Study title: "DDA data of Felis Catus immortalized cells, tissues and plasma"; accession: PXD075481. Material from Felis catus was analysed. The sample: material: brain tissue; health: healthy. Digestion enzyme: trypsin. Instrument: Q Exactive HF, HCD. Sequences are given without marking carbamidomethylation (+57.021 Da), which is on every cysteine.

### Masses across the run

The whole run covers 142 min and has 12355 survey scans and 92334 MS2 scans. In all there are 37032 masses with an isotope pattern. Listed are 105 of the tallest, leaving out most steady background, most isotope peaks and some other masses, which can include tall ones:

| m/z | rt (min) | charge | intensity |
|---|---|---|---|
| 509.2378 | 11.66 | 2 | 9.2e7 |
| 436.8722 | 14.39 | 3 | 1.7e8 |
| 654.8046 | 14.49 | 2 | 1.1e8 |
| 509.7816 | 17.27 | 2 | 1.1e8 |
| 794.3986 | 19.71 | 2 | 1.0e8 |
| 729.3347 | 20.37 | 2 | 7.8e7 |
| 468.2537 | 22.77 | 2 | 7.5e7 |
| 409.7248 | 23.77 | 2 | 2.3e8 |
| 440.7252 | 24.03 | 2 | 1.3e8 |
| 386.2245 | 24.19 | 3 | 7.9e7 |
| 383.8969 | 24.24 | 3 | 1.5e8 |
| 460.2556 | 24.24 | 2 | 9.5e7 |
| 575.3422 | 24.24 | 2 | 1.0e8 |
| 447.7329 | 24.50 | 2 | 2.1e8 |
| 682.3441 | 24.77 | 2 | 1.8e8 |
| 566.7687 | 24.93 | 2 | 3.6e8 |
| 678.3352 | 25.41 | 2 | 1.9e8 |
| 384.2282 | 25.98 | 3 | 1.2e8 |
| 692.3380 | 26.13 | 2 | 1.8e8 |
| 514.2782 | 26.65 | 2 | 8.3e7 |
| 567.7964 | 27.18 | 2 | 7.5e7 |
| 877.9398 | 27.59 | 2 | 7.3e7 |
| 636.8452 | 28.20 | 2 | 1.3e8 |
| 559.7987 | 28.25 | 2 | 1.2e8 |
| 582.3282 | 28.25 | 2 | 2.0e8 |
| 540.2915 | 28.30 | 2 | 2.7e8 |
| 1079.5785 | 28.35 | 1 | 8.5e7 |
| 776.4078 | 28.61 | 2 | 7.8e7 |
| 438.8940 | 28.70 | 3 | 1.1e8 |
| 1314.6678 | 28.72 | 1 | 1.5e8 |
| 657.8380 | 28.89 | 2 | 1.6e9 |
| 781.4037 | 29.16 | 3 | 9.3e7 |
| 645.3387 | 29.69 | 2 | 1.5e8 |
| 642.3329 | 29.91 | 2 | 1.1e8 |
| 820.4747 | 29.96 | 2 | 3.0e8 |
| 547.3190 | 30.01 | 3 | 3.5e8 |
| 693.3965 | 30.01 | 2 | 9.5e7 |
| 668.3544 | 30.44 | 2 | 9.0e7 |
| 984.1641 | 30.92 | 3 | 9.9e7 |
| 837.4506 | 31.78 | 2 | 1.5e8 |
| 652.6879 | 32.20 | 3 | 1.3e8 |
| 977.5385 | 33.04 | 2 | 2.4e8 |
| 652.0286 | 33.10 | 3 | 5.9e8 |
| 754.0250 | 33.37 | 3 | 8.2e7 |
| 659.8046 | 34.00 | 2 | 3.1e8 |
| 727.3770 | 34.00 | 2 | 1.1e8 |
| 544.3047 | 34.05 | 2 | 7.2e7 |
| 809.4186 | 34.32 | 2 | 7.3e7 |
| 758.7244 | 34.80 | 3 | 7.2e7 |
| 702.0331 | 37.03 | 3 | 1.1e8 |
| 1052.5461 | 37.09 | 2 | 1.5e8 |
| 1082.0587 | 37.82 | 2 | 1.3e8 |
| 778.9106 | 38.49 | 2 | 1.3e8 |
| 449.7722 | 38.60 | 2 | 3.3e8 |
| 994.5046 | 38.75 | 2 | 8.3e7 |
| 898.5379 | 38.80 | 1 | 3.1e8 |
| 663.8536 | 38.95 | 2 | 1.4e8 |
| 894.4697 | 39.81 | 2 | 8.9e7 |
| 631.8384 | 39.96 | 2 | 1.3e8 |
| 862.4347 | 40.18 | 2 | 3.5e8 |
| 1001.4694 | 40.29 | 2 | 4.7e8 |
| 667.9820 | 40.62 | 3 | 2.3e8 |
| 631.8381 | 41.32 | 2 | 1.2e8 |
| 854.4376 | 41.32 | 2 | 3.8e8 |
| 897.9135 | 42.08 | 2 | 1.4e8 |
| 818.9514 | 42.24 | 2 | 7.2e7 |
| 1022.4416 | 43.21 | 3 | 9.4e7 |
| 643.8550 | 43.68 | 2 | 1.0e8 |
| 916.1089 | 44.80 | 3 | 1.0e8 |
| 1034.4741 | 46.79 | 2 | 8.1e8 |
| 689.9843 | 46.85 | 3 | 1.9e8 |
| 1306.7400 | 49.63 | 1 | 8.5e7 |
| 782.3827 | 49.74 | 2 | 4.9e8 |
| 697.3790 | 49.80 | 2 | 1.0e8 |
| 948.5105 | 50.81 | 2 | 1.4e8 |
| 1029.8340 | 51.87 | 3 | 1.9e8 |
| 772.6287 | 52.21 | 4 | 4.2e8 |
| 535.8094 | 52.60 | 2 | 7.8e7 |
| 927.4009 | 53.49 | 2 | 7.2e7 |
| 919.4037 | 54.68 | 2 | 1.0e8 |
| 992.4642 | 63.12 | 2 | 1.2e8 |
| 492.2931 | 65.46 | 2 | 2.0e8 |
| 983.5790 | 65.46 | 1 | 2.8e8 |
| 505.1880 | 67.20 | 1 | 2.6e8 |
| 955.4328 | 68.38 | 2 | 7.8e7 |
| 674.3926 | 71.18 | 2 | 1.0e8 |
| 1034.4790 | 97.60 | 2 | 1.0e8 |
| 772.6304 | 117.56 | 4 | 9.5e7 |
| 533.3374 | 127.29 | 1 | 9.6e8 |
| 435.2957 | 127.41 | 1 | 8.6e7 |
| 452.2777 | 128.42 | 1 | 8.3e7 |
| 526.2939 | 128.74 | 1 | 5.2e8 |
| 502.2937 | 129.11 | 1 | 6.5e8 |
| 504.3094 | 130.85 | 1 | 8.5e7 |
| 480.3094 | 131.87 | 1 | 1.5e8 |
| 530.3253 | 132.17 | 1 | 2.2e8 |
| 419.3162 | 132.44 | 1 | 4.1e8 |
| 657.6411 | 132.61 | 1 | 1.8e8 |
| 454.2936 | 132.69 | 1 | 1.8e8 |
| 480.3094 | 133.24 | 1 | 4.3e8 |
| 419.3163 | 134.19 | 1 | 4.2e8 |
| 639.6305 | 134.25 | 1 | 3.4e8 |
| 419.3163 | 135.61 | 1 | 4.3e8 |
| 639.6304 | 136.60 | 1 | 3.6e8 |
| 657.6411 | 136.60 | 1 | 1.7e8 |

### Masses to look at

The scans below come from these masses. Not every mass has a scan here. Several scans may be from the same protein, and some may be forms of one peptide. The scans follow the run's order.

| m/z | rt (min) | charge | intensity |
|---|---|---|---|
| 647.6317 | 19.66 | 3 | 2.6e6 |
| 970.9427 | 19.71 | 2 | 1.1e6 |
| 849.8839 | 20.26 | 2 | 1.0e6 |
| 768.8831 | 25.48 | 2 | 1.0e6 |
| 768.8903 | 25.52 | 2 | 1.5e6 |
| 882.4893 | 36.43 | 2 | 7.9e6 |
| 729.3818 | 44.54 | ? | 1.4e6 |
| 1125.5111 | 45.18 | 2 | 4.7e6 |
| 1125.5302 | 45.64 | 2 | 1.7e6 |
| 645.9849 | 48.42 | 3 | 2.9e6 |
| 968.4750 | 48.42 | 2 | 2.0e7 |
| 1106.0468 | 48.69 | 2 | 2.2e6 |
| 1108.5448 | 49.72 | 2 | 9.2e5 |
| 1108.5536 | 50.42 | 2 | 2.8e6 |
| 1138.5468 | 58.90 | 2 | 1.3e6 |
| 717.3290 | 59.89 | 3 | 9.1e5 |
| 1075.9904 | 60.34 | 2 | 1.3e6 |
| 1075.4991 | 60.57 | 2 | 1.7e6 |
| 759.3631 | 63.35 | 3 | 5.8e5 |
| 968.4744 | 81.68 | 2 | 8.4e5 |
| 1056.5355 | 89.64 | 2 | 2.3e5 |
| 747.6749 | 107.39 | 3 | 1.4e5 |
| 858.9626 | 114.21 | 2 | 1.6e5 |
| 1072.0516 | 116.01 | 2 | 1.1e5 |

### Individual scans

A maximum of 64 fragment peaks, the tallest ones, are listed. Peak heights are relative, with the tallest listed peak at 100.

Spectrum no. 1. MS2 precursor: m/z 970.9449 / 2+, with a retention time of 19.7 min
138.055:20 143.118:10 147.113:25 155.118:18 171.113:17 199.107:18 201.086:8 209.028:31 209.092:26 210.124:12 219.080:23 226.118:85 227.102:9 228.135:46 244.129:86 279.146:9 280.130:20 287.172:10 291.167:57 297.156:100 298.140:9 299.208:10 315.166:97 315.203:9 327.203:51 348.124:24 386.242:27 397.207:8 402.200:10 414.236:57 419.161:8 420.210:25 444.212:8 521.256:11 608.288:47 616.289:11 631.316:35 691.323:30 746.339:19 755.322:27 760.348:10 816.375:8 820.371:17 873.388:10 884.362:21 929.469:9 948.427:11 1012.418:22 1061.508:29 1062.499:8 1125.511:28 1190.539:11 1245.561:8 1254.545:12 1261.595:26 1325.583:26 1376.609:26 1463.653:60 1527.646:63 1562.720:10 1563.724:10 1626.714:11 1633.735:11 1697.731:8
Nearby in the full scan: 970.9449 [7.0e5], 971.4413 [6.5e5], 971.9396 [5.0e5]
Top candidate: DKAVSDAELQEM(ox)STEGSK - 99%
Source protein: Clusterin (CLU, A0ABI7ZKA1)
Marked peaks:
internal-AV-CO 143.118
y1 147.113
internal-AV 171.113
internal-AE 201.086
b2-H2O 226.118
b2-NH3 227.102
b2 244.129
a3 287.172
y3 291.167
b3-H2O 297.156
b3-NH3 298.140
internal-KAV 299.208
b3 315.166
a4 386.242
b4-NH3 397.207
y4-H2O 402.200
b4 414.236
y4 420.210
y5 521.256
y6 608.288
b6 616.289
y7-CH4SO 691.323
y7 755.322
b8 816.375
y8-CH4SO 820.371
y8 884.362
b9 929.469
y9-CH4SO 948.427
y9 1012.418
y10-CH4SO 1061.508
y10 1125.511
y11 1254.545
y12-CH4SO 1261.595
y12 1325.583
y13-CH4SO 1376.609
y14-CH4SO 1463.653
y14 1527.646
y15-CH4SO 1562.720
y15-CH4SO iso1 1563.724
y15 1626.714
y16 1697.731

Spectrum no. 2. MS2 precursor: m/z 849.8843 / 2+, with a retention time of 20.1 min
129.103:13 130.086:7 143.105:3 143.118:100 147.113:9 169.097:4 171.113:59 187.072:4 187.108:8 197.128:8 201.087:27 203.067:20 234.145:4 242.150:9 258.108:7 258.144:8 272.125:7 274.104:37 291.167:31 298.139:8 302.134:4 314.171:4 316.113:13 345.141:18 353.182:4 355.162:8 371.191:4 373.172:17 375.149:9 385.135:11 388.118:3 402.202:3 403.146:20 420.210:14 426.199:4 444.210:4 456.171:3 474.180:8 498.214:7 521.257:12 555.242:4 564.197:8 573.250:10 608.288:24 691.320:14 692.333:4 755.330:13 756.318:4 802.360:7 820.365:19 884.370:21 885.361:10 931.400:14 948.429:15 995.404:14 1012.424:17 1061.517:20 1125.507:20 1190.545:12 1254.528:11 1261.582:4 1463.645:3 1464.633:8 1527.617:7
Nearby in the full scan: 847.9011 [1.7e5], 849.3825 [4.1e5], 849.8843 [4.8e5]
Top candidate: AVSDAELQEM(ox)STEGSK picked at isotope +1 - 99%
Source protein: Clusterin (CLU, A0ABI7ZKA1)
Marked peaks:
y1-H2O 129.103
y1-NH3 130.086
a2 143.118
y1 147.113
internal-VS-H2O 169.097
b2 171.113
internal-DA 187.072
internal-VS 187.108
internal-AE 201.087
internal-SD 203.067
y2 234.145
internal-LQ 242.150
internal-QE 258.108
b3 258.144
internal-SDA 274.104
y3 291.167
internal-VSD 302.134
internal-AEL 314.171
internal-DAE 316.113
internal-ELQ-H2O 353.182
b4-H2O 355.162
internal-ELQ 371.191
b4 373.172
internal-STEG 375.149
y4-H2O 402.202
internal-SDAE 403.146
y4 420.210
b5-H2O 426.199
b5 444.210
y5 521.257
b6-H2O 555.242
b6 573.250
y6 608.288
y7 755.330
y8-CH4SO 820.365
y8 884.370
y9-CH4SO 948.429
y9-NH3 995.404
y9 1012.424
y10-CH4SO 1061.517
y10 1125.507
y14-CH4SO 1463.645
b14 1464.633

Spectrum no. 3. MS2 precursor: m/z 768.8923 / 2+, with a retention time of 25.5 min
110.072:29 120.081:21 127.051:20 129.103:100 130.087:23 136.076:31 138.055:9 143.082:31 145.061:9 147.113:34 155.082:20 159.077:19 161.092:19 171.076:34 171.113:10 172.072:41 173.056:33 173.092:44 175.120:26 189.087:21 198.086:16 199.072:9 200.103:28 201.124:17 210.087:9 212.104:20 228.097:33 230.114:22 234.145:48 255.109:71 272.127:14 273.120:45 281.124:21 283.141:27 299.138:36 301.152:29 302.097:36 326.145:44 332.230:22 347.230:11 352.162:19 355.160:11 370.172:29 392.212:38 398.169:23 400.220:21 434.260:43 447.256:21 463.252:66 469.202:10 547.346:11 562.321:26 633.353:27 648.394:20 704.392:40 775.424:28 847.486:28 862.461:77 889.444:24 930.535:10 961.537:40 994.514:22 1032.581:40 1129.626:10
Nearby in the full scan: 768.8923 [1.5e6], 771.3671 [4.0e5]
Top candidate: TSTGSAAVSAAAVATGSK - 99%
Source protein: CAP-Gly domain containing linker protein 2 (CLIP2, A0ABI8A3S8)
Marked peaks:
y1-H2O 129.103
y1-NH3 130.087
y1 147.113
a2 161.092
b2-H2O 171.076
b2 189.087
internal-SAA-H2O 212.104
internal-SAA 230.114
y2 234.145
b3-H2O 272.127
internal-SAAA 301.152
y4 392.212
y5 463.252
y6 562.321
y7 633.353
y8 704.392
y9 775.424
y10 862.461
y11 961.537
y12 1032.581

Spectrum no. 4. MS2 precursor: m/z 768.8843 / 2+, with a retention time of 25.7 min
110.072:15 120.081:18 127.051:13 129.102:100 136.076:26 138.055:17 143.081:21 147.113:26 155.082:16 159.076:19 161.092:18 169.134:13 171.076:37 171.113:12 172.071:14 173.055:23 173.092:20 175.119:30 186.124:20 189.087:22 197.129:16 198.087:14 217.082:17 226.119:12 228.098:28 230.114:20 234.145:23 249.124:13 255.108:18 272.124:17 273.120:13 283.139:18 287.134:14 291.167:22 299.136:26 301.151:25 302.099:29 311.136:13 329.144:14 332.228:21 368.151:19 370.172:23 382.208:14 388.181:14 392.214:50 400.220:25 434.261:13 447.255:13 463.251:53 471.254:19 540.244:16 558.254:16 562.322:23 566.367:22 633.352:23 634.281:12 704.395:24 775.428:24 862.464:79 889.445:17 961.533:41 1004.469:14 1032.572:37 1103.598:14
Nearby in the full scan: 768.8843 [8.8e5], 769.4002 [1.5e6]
Same precursor as scan 3 and at about the same time. The peaks in common include that scan's y5, y6, y7, y8, y9, y10, y11 and y12.
Top candidate: TSTGSAAVSAAAVATGSK - 90%
Source protein: CAP-Gly domain containing linker protein 2 (CLIP2, A0ABI8A3S8)
Marked peaks:
y1-H2O 129.102
y1 147.113
a2 161.092
b2-H2O 171.076
b2 189.087
internal-SAA 230.114
y2 234.145
b3-H2O 272.124
internal-GSAA 287.134
y3 291.167
internal-SAAA 301.151
b4-H2O 329.144
y4 392.214
y5 463.251
b7-H2O 558.254
y6 562.322
y7 633.352
y8 704.395
y9 775.428
y10 862.464
y11 961.533
y12 1032.572
y13 1103.598

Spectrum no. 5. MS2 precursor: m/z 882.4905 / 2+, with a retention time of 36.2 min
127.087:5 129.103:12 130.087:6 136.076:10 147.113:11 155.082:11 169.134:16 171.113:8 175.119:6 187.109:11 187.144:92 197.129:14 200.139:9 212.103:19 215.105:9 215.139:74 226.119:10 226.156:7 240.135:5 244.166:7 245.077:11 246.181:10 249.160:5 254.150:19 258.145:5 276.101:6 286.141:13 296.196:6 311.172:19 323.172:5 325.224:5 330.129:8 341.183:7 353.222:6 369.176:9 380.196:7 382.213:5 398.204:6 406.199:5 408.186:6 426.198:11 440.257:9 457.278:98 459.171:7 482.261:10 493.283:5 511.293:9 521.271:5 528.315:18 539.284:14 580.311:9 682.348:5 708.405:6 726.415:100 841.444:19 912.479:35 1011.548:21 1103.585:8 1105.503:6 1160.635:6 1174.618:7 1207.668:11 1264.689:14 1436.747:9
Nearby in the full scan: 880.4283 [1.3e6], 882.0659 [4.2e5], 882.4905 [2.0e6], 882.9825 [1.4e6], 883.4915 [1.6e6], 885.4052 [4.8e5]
Top candidate: TLLGDGPVVADPTAPNVK - 99%
Source protein: Rho GDP dissociation inhibitor beta (ARHGDIB, A0ABI7ZW65)
Marked peaks:
internal-GP-CO 127.087
y1-H2O 129.103
y1-NH3 130.087
y1 147.113
internal-GP 155.082
internal-LG 171.113
a2 187.144
b2-H2O 197.129
internal-PN 212.103
b2 215.139
y2 246.181
internal-GPV 254.150
internal-LGD 286.141
internal-PVV 296.196
internal-PNV 311.172
internal-DGPV 369.176
y4 457.278
b5-H2O 482.261
y5-NH3 511.293
y5 528.315
b6-H2O 539.284
internal-PTAPNV 580.311
y7-H2O 708.405
y7 726.415
y8 841.444
y9 912.479
y10 1011.548
y12 1207.668
y13 1264.689
y15 1436.747

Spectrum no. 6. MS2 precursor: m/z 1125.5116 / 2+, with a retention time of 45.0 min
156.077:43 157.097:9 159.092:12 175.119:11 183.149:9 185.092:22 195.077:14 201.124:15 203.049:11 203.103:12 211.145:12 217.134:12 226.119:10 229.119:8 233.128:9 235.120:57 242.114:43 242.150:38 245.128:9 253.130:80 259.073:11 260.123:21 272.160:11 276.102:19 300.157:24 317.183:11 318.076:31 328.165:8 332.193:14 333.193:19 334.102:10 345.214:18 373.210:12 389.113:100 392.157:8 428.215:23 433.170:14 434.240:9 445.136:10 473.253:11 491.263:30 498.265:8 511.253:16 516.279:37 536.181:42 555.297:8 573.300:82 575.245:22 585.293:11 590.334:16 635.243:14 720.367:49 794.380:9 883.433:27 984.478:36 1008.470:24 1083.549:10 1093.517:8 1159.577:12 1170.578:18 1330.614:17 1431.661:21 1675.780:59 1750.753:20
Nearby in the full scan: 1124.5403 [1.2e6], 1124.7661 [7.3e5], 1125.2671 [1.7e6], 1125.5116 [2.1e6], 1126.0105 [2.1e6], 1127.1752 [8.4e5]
Top candidate: ADIQM(ox)PFTCSVTYFGPSGQK - 99%
Source protein: CD166 antigen (ALCAM, A0ABI7X3W5)
Marked peaks:
internal-GPS 242.114
a3 272.160
b3 300.157
y3 332.193
b4 428.215
y5-H2O 498.265
b5-CH4SO 511.253
y5 516.279
y6 573.300
b5 575.245
y7 720.367
y8 883.433
y9 984.478
y10 1083.549
p-CH4SO^2 1093.517
y11 1170.578
y12 1330.614
y13 1431.661
y15 1675.780

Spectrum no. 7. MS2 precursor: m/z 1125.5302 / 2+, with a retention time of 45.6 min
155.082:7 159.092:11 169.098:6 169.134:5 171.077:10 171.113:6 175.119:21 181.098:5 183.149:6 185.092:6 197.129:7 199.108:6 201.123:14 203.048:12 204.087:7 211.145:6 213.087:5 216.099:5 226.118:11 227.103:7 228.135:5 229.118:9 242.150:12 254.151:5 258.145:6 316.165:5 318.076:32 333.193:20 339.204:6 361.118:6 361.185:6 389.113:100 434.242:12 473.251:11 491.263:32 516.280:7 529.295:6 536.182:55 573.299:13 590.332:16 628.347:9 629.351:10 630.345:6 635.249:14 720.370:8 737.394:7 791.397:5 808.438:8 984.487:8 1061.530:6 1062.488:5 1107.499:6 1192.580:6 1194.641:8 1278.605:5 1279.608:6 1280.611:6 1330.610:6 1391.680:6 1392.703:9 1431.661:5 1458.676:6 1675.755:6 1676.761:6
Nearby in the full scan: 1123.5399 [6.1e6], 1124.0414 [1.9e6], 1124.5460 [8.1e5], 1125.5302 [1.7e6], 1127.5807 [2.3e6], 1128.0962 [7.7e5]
Same precursor as scan 6. Recurring here: that scan's y5, y6, y7, y9, y12 and y13.
Top candidate: ADIQM(ox)PFTCSVTYFGPSGQK - 90%
Source protein: CD166 antigen (ALCAM, A0ABI7X3W5)
Marked peaks:
y2-NH3 258.145
y5 516.280
y6 573.299
y7 720.370
y9 984.487
y12 1330.610
y13 1431.661

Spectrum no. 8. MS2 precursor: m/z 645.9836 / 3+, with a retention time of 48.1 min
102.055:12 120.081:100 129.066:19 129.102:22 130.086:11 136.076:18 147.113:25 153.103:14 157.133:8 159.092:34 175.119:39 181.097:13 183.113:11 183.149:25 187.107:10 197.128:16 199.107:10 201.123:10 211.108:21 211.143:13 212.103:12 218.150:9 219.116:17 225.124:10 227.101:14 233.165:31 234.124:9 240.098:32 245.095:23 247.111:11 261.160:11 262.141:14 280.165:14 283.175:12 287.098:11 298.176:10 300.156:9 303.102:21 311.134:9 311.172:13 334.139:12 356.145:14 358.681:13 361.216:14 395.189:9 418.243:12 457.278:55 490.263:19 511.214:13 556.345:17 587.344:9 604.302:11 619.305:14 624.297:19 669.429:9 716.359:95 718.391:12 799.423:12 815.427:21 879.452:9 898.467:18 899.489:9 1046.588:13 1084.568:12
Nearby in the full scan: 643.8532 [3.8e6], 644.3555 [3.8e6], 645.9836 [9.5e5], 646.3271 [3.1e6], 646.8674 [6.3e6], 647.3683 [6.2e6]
Top candidate: LFDSDPISVM(ox)VPEEVSR - 90%
Source protein: Clusterin (CLU, A0ABI7ZKA1)
Marked peaks:
imm(E) 102.055
imm(F) 120.081
y1 175.119
a2 233.165
b2 261.160
internal-PIS-H2O 280.165
internal-PIS 298.176
internal-PEE 356.145
y6^2 358.681
y3 361.216
y4 490.263
y5 619.305
y6 716.359
y7 815.427
y8-CH4SO 898.467
y10-CH4SO 1084.568

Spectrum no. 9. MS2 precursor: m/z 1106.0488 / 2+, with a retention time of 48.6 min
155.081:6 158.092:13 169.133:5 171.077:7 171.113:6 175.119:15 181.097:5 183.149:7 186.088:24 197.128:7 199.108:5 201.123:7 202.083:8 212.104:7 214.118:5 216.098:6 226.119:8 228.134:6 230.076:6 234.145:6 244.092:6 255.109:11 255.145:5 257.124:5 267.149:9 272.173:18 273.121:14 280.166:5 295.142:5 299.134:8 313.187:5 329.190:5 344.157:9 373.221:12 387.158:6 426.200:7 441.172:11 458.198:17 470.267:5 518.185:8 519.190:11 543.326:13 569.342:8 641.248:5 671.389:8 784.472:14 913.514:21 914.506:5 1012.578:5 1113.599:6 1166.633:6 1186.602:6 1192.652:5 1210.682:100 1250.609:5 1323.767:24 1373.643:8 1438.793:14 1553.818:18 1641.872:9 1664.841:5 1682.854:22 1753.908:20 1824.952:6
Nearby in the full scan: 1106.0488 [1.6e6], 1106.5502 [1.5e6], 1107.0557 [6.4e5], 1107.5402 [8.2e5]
Top candidate: NASNAAEDDLPTVELQGLTPR - 99%
Source protein: Transglutaminase-like domain-containing protein (F13A1, A0ABI7ZQ87)
Marked peaks:
a2 158.092
internal-GL 171.113
y1 175.119
internal-PT-H2O 181.097
b2 186.088
internal-PT 199.108
internal-TV 201.123
internal-SN 202.083
b3-H2O 255.109
y2-NH3 255.145
internal-NAA 257.124
y2 272.173
b3 273.121
internal-ASNA 344.157
y3 373.221
b4 387.158
b5-NH3 441.172
b5 458.198
y5 543.326
b7-NH3 641.248
y6 671.389
y7 784.472
y8 913.514
y9 1012.578
y11 1210.682
y12 1323.767
y13 1438.793
y14 1553.818
y15-H2O 1664.841
y15 1682.854
y16 1753.908
y17 1824.952

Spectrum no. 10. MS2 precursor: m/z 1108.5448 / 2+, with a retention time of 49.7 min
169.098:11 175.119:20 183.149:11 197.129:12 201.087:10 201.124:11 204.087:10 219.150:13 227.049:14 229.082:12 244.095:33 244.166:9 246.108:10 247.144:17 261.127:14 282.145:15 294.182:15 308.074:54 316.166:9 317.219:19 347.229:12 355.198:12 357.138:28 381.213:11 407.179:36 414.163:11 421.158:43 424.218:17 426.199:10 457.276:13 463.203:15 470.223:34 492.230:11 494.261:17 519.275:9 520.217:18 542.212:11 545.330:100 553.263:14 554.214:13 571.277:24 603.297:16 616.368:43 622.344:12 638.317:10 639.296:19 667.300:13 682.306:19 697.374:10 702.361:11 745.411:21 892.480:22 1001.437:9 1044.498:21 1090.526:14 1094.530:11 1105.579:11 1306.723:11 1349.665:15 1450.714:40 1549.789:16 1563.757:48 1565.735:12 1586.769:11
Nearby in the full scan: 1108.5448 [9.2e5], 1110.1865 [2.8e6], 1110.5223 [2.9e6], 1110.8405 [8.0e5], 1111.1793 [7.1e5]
Top candidate: FVCM(ox)LVTEDNVFEAPTTVK - 99%
Source protein: CD166 antigen (ALCAM, A0ABI7X3W5)
Marked peaks:
a2 219.150
b2 247.144
y3 347.229
b3 407.179
internal-CM(ox)L 421.158
y5 545.330
b4 554.214
b5-CH4SO 603.297
y6 616.368
b5 667.300
y7 745.411
y8 892.480
y10 1105.579
y12 1349.665
y13 1450.714
y14 1549.789

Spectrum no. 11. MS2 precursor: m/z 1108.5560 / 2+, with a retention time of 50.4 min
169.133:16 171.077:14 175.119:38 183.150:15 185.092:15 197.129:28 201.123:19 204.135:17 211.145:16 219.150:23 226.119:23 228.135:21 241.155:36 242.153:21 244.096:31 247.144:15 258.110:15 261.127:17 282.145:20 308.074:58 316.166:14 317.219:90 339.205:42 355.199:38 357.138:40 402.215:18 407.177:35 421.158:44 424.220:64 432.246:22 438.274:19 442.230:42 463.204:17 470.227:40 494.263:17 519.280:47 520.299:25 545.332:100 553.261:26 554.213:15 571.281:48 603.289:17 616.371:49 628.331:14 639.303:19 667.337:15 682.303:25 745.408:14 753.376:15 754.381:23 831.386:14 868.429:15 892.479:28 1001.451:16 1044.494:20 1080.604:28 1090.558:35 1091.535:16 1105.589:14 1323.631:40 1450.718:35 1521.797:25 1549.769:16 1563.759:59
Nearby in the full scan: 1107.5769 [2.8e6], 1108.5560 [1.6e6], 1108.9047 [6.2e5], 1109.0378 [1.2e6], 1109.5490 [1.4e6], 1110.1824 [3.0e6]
The same precursor as scan 10. The peaks in common include scan 10's b4, y5, y6, y7, y8, y10, y13 and y14.
Top candidate: FVCM(ox)LVTEDNVFEAPTTVK - 99%
Source protein: CD166 antigen (ALCAM, A0ABI7X3W5)
Marked peaks:
a2 219.150
b2 247.144
b3 407.177
y5 545.332
b4 554.213
y6 616.371
y7 745.408
y8 892.479
y10 1105.589
y13 1450.718
y14 1549.769

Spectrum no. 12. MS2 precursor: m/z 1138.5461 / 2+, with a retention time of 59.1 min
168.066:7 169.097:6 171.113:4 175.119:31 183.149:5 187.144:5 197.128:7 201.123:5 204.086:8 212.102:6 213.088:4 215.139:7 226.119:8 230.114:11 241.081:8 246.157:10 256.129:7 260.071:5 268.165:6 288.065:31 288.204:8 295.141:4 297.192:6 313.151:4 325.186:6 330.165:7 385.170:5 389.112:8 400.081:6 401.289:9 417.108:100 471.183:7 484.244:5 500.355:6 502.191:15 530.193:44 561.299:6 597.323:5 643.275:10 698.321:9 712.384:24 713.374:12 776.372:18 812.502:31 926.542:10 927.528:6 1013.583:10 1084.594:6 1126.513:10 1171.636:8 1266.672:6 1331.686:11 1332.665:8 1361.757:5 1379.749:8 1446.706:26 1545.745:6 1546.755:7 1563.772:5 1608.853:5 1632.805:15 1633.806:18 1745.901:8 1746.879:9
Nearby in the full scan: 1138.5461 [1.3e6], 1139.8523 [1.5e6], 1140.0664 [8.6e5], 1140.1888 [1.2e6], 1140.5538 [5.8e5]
Top candidate: CQEILSVDCSASNPSQVLLR - 99%
Source protein: Clusterin (CLU, A0ABI7ZKA1)
Marked peaks:
y1 175.119
y2 288.204
internal-PSQ-H2O 295.141
internal-PSQ 313.151
y3 401.289
y4 500.355
y7 812.502
y8 926.542
y9 1013.583
y11 1171.636
y12 1331.686
y13 1446.706
y15 1632.805
y15 iso1 1633.806
y16 1745.901

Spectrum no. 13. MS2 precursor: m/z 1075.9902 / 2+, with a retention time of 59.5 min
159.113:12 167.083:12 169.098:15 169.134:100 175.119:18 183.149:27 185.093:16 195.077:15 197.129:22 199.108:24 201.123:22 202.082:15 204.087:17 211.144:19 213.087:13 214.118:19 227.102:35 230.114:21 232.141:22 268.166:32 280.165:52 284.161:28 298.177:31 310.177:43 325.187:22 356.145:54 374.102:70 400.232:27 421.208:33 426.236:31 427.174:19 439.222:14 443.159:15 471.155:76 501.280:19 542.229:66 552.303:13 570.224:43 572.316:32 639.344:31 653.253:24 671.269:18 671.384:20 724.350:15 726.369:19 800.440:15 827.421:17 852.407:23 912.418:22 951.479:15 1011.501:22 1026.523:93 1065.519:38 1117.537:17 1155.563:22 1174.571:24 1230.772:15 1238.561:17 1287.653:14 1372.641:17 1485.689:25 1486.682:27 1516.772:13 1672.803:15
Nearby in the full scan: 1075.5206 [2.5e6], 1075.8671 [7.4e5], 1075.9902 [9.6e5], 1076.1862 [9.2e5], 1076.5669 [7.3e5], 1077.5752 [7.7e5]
Top candidate: QM(ox)DPVTQLYTMTSSLEYK - 90%
Source protein: CD166 antigen (ALCAM, A0ABI7X3W5)
Marked peaks:
internal-PVT-H2O 280.165
internal-PVT 298.177
y2 310.177
b3-NH3 374.102
y3-H2O 421.208
internal-PVTQ 426.236
y3 439.222
b4-NH3 471.155
y4 552.303
b5-NH3 570.224
y5 639.344
b6-NH3 671.269
y6 726.369
y7 827.421
b8-NH3 912.418

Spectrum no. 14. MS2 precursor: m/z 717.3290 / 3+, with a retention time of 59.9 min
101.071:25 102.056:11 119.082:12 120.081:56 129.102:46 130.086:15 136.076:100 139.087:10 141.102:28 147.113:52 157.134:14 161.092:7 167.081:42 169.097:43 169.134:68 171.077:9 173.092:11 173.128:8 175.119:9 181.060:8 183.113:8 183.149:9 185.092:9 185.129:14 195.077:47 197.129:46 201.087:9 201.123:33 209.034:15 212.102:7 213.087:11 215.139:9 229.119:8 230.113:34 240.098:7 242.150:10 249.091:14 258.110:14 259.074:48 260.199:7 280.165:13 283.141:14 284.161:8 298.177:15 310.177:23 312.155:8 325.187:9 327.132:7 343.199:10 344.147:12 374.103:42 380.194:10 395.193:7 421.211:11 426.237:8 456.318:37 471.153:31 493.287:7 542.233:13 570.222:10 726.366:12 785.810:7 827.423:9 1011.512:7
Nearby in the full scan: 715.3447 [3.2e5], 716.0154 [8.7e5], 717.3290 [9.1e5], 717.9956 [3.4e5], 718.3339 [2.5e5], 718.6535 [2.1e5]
Relative to scan 13, the neutral mass is about 1.00 Da lighter. Recurring here: that scan's y2, y6 and y7.
Top candidate: (pyro)-QM(ox)DPVTQLYTM(ox)TSSLEYK - 90%
Source protein: CD166 antigen (ALCAM, A0ABI7X3W5)
Marked peaks:
imm(Q) 101.071
imm(E) 102.056
y1-H2O 129.102
y1-NH3 130.086
imm(Y) 136.076
y1 147.113
b2-CH4SO 195.077
b2 259.074
internal-PVT-H2O 280.165
internal-PVT 298.177
y2 310.177
internal-DPV 312.155
internal-TQL-H2O 325.187
internal-TQL 343.199
b3 374.103
y3-H2O 421.211
internal-PVTQ 426.237
b4 471.153
b5 570.222
y6 726.366
y7 827.423

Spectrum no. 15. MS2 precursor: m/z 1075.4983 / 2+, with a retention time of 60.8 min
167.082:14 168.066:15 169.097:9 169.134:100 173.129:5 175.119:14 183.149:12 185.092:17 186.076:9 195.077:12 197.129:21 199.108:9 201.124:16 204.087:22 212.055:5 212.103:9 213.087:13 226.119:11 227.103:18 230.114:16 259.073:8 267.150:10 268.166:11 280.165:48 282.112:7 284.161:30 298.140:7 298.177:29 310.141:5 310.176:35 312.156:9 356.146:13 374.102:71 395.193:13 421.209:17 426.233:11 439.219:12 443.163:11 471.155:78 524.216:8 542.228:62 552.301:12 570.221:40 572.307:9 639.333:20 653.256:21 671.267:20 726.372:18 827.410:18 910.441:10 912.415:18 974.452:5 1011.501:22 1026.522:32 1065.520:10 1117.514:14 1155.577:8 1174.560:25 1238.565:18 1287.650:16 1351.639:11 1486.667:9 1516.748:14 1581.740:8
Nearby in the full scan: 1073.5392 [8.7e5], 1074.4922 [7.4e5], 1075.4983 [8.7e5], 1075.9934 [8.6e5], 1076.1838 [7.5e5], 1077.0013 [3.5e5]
Same neutral mass as scan 14, in a different charge state. The peaks in common include scan 14's b2, b3, b4, b5, y2, y6 and y7.
Top candidate: (pyro)-QM(ox)DPVTQLYTM(ox)TSSLEYK - 99%
Source protein: CD166 antigen (ALCAM, A0ABI7X3W5)
Marked peaks:
b2-CH4SO 195.077
b2 259.073
internal-PVT-H2O 280.165
internal-PVT 298.177
y2 310.176
internal-DPV 312.156
b3 374.102
y3-H2O 421.209
internal-PVTQ 426.233
y3 439.219
a4 443.163
b4 471.155
a5 542.228
y4 552.301
b5 570.221
y5 639.333
b6-H2O 653.256
b6 671.267
y6 726.372
y7 827.410
b8 912.415
y8 974.452
y9-CH4SO 1011.501
y10-CH4SO 1174.560
y10 1238.565
y11-CH4SO 1287.650
y11 1351.639
y13-CH4SO 1516.748

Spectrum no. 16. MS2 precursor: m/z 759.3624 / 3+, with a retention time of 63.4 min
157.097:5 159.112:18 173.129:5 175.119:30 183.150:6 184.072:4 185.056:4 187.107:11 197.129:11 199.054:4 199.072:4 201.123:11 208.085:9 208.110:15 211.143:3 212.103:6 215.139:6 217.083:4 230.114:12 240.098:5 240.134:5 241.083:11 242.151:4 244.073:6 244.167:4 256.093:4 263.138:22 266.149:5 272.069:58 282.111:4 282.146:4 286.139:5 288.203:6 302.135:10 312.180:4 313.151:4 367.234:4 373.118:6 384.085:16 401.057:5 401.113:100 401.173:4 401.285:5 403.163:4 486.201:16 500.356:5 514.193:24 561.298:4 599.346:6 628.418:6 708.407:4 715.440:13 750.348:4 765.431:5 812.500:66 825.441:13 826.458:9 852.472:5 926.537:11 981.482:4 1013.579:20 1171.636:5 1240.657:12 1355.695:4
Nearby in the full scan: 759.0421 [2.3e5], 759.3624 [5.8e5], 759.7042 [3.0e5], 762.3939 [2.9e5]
Same neutral mass as scan 12, in a different charge state, but 4 min later. Shared peaks include scan 12's y1, y2, y3, y4, y7, y8, y9 and y11.
Top candidate: CQEILSVDCSASNPSQVLLR - 99%
Source protein: Clusterin (CLU, A0ABI7ZKA1)
Marked peaks:
internal-SV-CO 159.112
internal-LS-CO 173.129
y1 175.119
internal-SV 187.107
internal-LS 201.123
internal-NP 212.103
b2-NH3 272.069
y2 288.203
internal-SVD 302.135
internal-PSQ 313.151
b3-NH3 401.113
y3 401.285
y4 500.356
b4-NH3 514.193
y5 628.418
y6 715.440
y7 812.500
y8 926.537
y9 1013.579
y11 1171.636

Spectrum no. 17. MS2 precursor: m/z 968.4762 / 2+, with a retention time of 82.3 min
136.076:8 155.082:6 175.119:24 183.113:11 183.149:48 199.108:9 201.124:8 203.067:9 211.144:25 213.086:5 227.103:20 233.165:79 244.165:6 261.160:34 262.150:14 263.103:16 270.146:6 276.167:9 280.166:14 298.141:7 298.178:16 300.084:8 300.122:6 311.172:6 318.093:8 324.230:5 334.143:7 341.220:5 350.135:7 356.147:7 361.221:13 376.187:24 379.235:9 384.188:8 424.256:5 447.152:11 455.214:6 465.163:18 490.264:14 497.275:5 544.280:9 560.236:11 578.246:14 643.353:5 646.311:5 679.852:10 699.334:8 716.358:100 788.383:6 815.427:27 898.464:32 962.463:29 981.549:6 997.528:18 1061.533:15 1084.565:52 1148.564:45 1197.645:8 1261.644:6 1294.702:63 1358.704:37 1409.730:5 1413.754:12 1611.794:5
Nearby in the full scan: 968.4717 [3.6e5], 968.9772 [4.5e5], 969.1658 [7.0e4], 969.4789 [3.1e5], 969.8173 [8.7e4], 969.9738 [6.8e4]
Same neutral mass as scan 8, in a different charge state, but 34 min later. Recurring here: that scan's b2, y1, y3, y4, y6 and y7.
Top candidate: LFDSDPISVM(ox)VPEEVSR - 99%
Source protein: Clusterin (CLU, A0ABI7ZKA1)
Marked peaks:
y1 175.119
internal-IS-H2O 183.113
internal-PI-CO 183.149
internal-PE-CO 199.108
internal-IS 201.124
internal-DS 203.067
internal-PI 211.144
internal-DP 213.086
internal-PE 227.103
a2 233.165
b2 261.160
y2 262.150
internal-FD 263.103
internal-PIS-H2O 280.166
internal-PIS 298.178
internal-DSD-H2O 300.084
internal-SDP 300.122
internal-DSD 318.093
internal-SVM(ox) 334.143
internal-FDS 350.135
internal-PEE 356.147
y3 361.221
b3 376.187
internal-VPEE 455.214
internal-FDSD 465.163
y4 490.264
internal-PISVM(ox) 544.280
b5-H2O 560.236
b5 578.246
internal-PISVM(ox)V 643.353
y12^2 679.852
y6-NH3 699.334
y6 716.358
b7 788.383
y7 815.427
y8-CH4SO 898.464
y8 962.463
y9-CH4SO 997.528
y9 1061.533
y10-CH4SO 1084.565
y10 1148.564
y11-CH4SO 1197.645
y11 1261.644
y12-CH4SO 1294.702
y12 1358.704
y13-CH4SO 1409.730
y15-CH4SO 1611.794

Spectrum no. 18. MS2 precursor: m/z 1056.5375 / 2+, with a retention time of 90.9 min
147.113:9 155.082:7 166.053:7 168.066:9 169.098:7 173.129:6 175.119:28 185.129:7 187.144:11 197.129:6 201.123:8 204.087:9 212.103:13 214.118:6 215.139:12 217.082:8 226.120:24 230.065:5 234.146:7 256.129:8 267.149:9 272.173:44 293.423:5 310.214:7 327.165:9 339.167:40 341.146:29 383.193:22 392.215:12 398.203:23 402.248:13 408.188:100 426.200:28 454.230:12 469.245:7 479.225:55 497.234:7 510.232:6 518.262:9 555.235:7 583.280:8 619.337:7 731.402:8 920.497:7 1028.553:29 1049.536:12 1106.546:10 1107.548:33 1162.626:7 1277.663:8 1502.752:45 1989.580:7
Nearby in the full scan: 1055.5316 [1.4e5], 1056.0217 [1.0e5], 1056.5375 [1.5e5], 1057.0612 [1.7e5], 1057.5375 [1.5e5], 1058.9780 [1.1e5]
Top candidate: (pyro)-QLNSALPQDIESLTGGLTGSK - 99%
Source protein: SAM domain-containing protein (PPFIA2, A0ABI7XKA7)
Marked peaks:
y1 147.113
internal-SL-CO 173.129
internal-AL 185.129
internal-LT-CO 187.144
a2 197.129
internal-SL 201.123
internal-LT 215.139
internal-ES 217.082
internal-PQ 226.120
y2 234.146
b3 339.167
internal-PQD 341.146
y4 392.215
a4 398.203
b4-H2O 408.188
b4 426.200
internal-LPQD 454.230
b5-H2O 479.225
b5 497.234
y7 619.337
y10 920.497
y11 1049.536
y12 1162.626
y13 1277.663
y15 1502.752

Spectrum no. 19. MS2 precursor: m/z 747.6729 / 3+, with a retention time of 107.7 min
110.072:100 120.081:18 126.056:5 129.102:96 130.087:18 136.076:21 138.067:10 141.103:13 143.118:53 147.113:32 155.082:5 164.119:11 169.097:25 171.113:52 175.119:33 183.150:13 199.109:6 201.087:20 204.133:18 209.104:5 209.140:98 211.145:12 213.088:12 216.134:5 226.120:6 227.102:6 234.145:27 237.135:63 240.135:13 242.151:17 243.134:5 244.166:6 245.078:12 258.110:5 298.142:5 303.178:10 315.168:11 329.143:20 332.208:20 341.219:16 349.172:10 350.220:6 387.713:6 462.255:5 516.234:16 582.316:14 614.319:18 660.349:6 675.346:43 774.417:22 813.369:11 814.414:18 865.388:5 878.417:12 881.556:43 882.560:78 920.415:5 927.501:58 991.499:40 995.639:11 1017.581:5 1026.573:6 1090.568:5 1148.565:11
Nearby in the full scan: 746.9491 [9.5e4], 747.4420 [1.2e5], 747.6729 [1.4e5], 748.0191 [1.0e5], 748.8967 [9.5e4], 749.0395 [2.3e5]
Top candidate: (ac)-TEKDPEAHLEEDVDELDSK - 90%
Source protein: Rho GDP dissociation inhibitor beta (ARHGDIB, A0ABI7ZW65)
Marked peaks:
imm(H) 110.072
y1-H2O 129.102
y1-NH3 130.087
y1 147.113
y2-H2O 216.134
y2 234.145
b5-H2O^2 298.142
y3 349.172
y4 462.255
b4 516.234
b7 813.369
y8 920.415

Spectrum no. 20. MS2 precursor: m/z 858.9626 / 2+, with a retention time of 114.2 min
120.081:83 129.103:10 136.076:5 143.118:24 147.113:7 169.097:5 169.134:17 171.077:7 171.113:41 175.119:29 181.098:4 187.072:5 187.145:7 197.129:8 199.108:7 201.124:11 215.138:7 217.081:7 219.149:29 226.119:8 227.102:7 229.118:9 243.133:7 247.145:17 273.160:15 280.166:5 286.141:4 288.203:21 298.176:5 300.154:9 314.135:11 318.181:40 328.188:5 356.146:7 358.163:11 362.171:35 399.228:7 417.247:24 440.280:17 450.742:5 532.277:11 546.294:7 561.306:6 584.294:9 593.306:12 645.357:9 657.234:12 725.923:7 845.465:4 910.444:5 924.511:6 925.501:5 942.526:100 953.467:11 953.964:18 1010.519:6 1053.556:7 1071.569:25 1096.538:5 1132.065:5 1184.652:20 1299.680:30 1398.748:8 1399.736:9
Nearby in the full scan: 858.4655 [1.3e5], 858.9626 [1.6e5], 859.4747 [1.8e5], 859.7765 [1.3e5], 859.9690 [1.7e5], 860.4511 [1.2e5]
Top candidate: AVFVDLEPTVIDEIR picked at isotope +1 - 90%
Source protein: a variant or close relative of Tubulin alpha chain (TUBA1B, A0ABI7ZID7)
Marked peaks:
imm(F) 120.081
a2 143.118
b2 171.113
y1 175.119
internal-PT-H2O 181.098
internal-PT 199.108
internal-TV 201.124
internal-LE-CO 215.138
internal-VF-CO 219.149
internal-EP 227.102
internal-DL 229.118
internal-LE 243.133
internal-VF 247.145
internal-PTV-H2O 280.166
y2 288.203
internal-PTV 298.176
b3 318.181
internal-VDL 328.188
internal-DLE 358.163
internal-FVD 362.171
b4 417.247
b5 532.277
b6 645.357
y7 845.465
y8-H2O 924.511
y8-NH3 925.501
y8 942.526
b10-H2O 1053.556
b10 1071.569
b11 1184.652
b12 1299.680
y12 1398.748

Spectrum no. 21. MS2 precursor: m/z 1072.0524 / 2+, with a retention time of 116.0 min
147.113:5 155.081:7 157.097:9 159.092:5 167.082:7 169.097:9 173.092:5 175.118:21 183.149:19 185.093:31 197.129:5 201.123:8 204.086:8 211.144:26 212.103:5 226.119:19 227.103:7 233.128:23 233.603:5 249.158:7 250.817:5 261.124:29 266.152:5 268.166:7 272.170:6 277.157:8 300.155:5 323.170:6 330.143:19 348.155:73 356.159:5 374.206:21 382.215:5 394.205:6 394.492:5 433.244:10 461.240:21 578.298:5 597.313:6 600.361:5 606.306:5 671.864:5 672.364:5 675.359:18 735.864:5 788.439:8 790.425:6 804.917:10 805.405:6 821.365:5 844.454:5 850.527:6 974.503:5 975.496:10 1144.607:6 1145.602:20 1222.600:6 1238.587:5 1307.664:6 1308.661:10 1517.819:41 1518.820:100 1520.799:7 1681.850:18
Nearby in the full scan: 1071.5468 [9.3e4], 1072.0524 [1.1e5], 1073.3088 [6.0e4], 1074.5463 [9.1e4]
Top candidate: no confident match

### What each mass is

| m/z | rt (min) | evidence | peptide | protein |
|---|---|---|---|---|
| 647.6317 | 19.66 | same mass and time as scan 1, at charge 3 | DKAVSDAELQEM(ox)STEGSK | CLU |
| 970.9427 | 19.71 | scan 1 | DKAVSDAELQEM(ox)STEGSK | CLU |
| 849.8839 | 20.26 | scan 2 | AVSDAELQEM(ox)STEGSK picked at isotope +1 | CLU |
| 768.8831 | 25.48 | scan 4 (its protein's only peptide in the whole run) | TSTGSAAVSAAAVATGSK | CLIP2 (rests on one peptide) |
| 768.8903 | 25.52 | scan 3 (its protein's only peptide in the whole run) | TSTGSAAVSAAAVATGSK | CLIP2 (rests on one peptide) |
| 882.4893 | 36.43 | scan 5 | TLLGDGPVVADPTAPNVK | ARHGDIB |
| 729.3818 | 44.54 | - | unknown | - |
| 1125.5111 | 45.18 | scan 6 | ADIQM(ox)PFTCSVTYFGPSGQK | ALCAM |
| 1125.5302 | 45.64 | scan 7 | ADIQM(ox)PFTCSVTYFGPSGQK | ALCAM |
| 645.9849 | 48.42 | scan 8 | LFDSDPISVM(ox)VPEEVSR | CLU |
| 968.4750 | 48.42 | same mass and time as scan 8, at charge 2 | LFDSDPISVM(ox)VPEEVSR | CLU |
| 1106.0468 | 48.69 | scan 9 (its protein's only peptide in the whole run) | NASNAAEDDLPTVELQGLTPR | F13A1 (rests on one peptide) |
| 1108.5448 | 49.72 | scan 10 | FVCM(ox)LVTEDNVFEAPTTVK | ALCAM |
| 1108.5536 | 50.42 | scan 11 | FVCM(ox)LVTEDNVFEAPTTVK | ALCAM |
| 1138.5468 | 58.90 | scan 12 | CQEILSVDCSASNPSQVLLR | CLU |
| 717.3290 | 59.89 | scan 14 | (pyro)-QM(ox)DPVTQLYTM(ox)TSSLEYK | ALCAM |
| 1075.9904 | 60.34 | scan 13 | QM(ox)DPVTQLYTMTSSLEYK | ALCAM |
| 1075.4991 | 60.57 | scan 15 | (pyro)-QM(ox)DPVTQLYTM(ox)TSSLEYK | ALCAM |
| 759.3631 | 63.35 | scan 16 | CQEILSVDCSASNPSQVLLR | CLU |
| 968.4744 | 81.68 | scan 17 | LFDSDPISVM(ox)VPEEVSR | CLU |
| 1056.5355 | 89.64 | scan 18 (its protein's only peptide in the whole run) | (pyro)-QLNSALPQDIESLTGGLTGSK | PPFIA2 (rests on one peptide) |
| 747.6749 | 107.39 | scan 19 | (ac)-TEKDPEAHLEEDVDELDSK | ARHGDIB |
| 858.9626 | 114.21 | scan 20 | AVFVDLEPTVIDEIR picked at isotope +1 | a variant or close relative of TUBA1B |
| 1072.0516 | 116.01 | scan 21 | unknown | - |

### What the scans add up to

- Scans 1, 2, 8, 12, 16 and 17: 4 peptides of Clusterin (CLU, A0ABI7ZKA1). These scans cover residues 33-50, 314-333 and 418-434 of its 458 residues.
- Scans 5 and 19: 2 peptides of Rho GDP dissociation inhibitor beta (ARHGDIB, A0ABI7ZW65). These scans cover residues 41-59 and 89-106 of its 239 residues.
- Scans 6, 7, 10, 11, 13, 14 and 15: 3 peptides of CD166 antigen (ALCAM, A0ABI7X3W5). These scans cover residues 111-129, 191-208 and 212-231 of its 583 residues.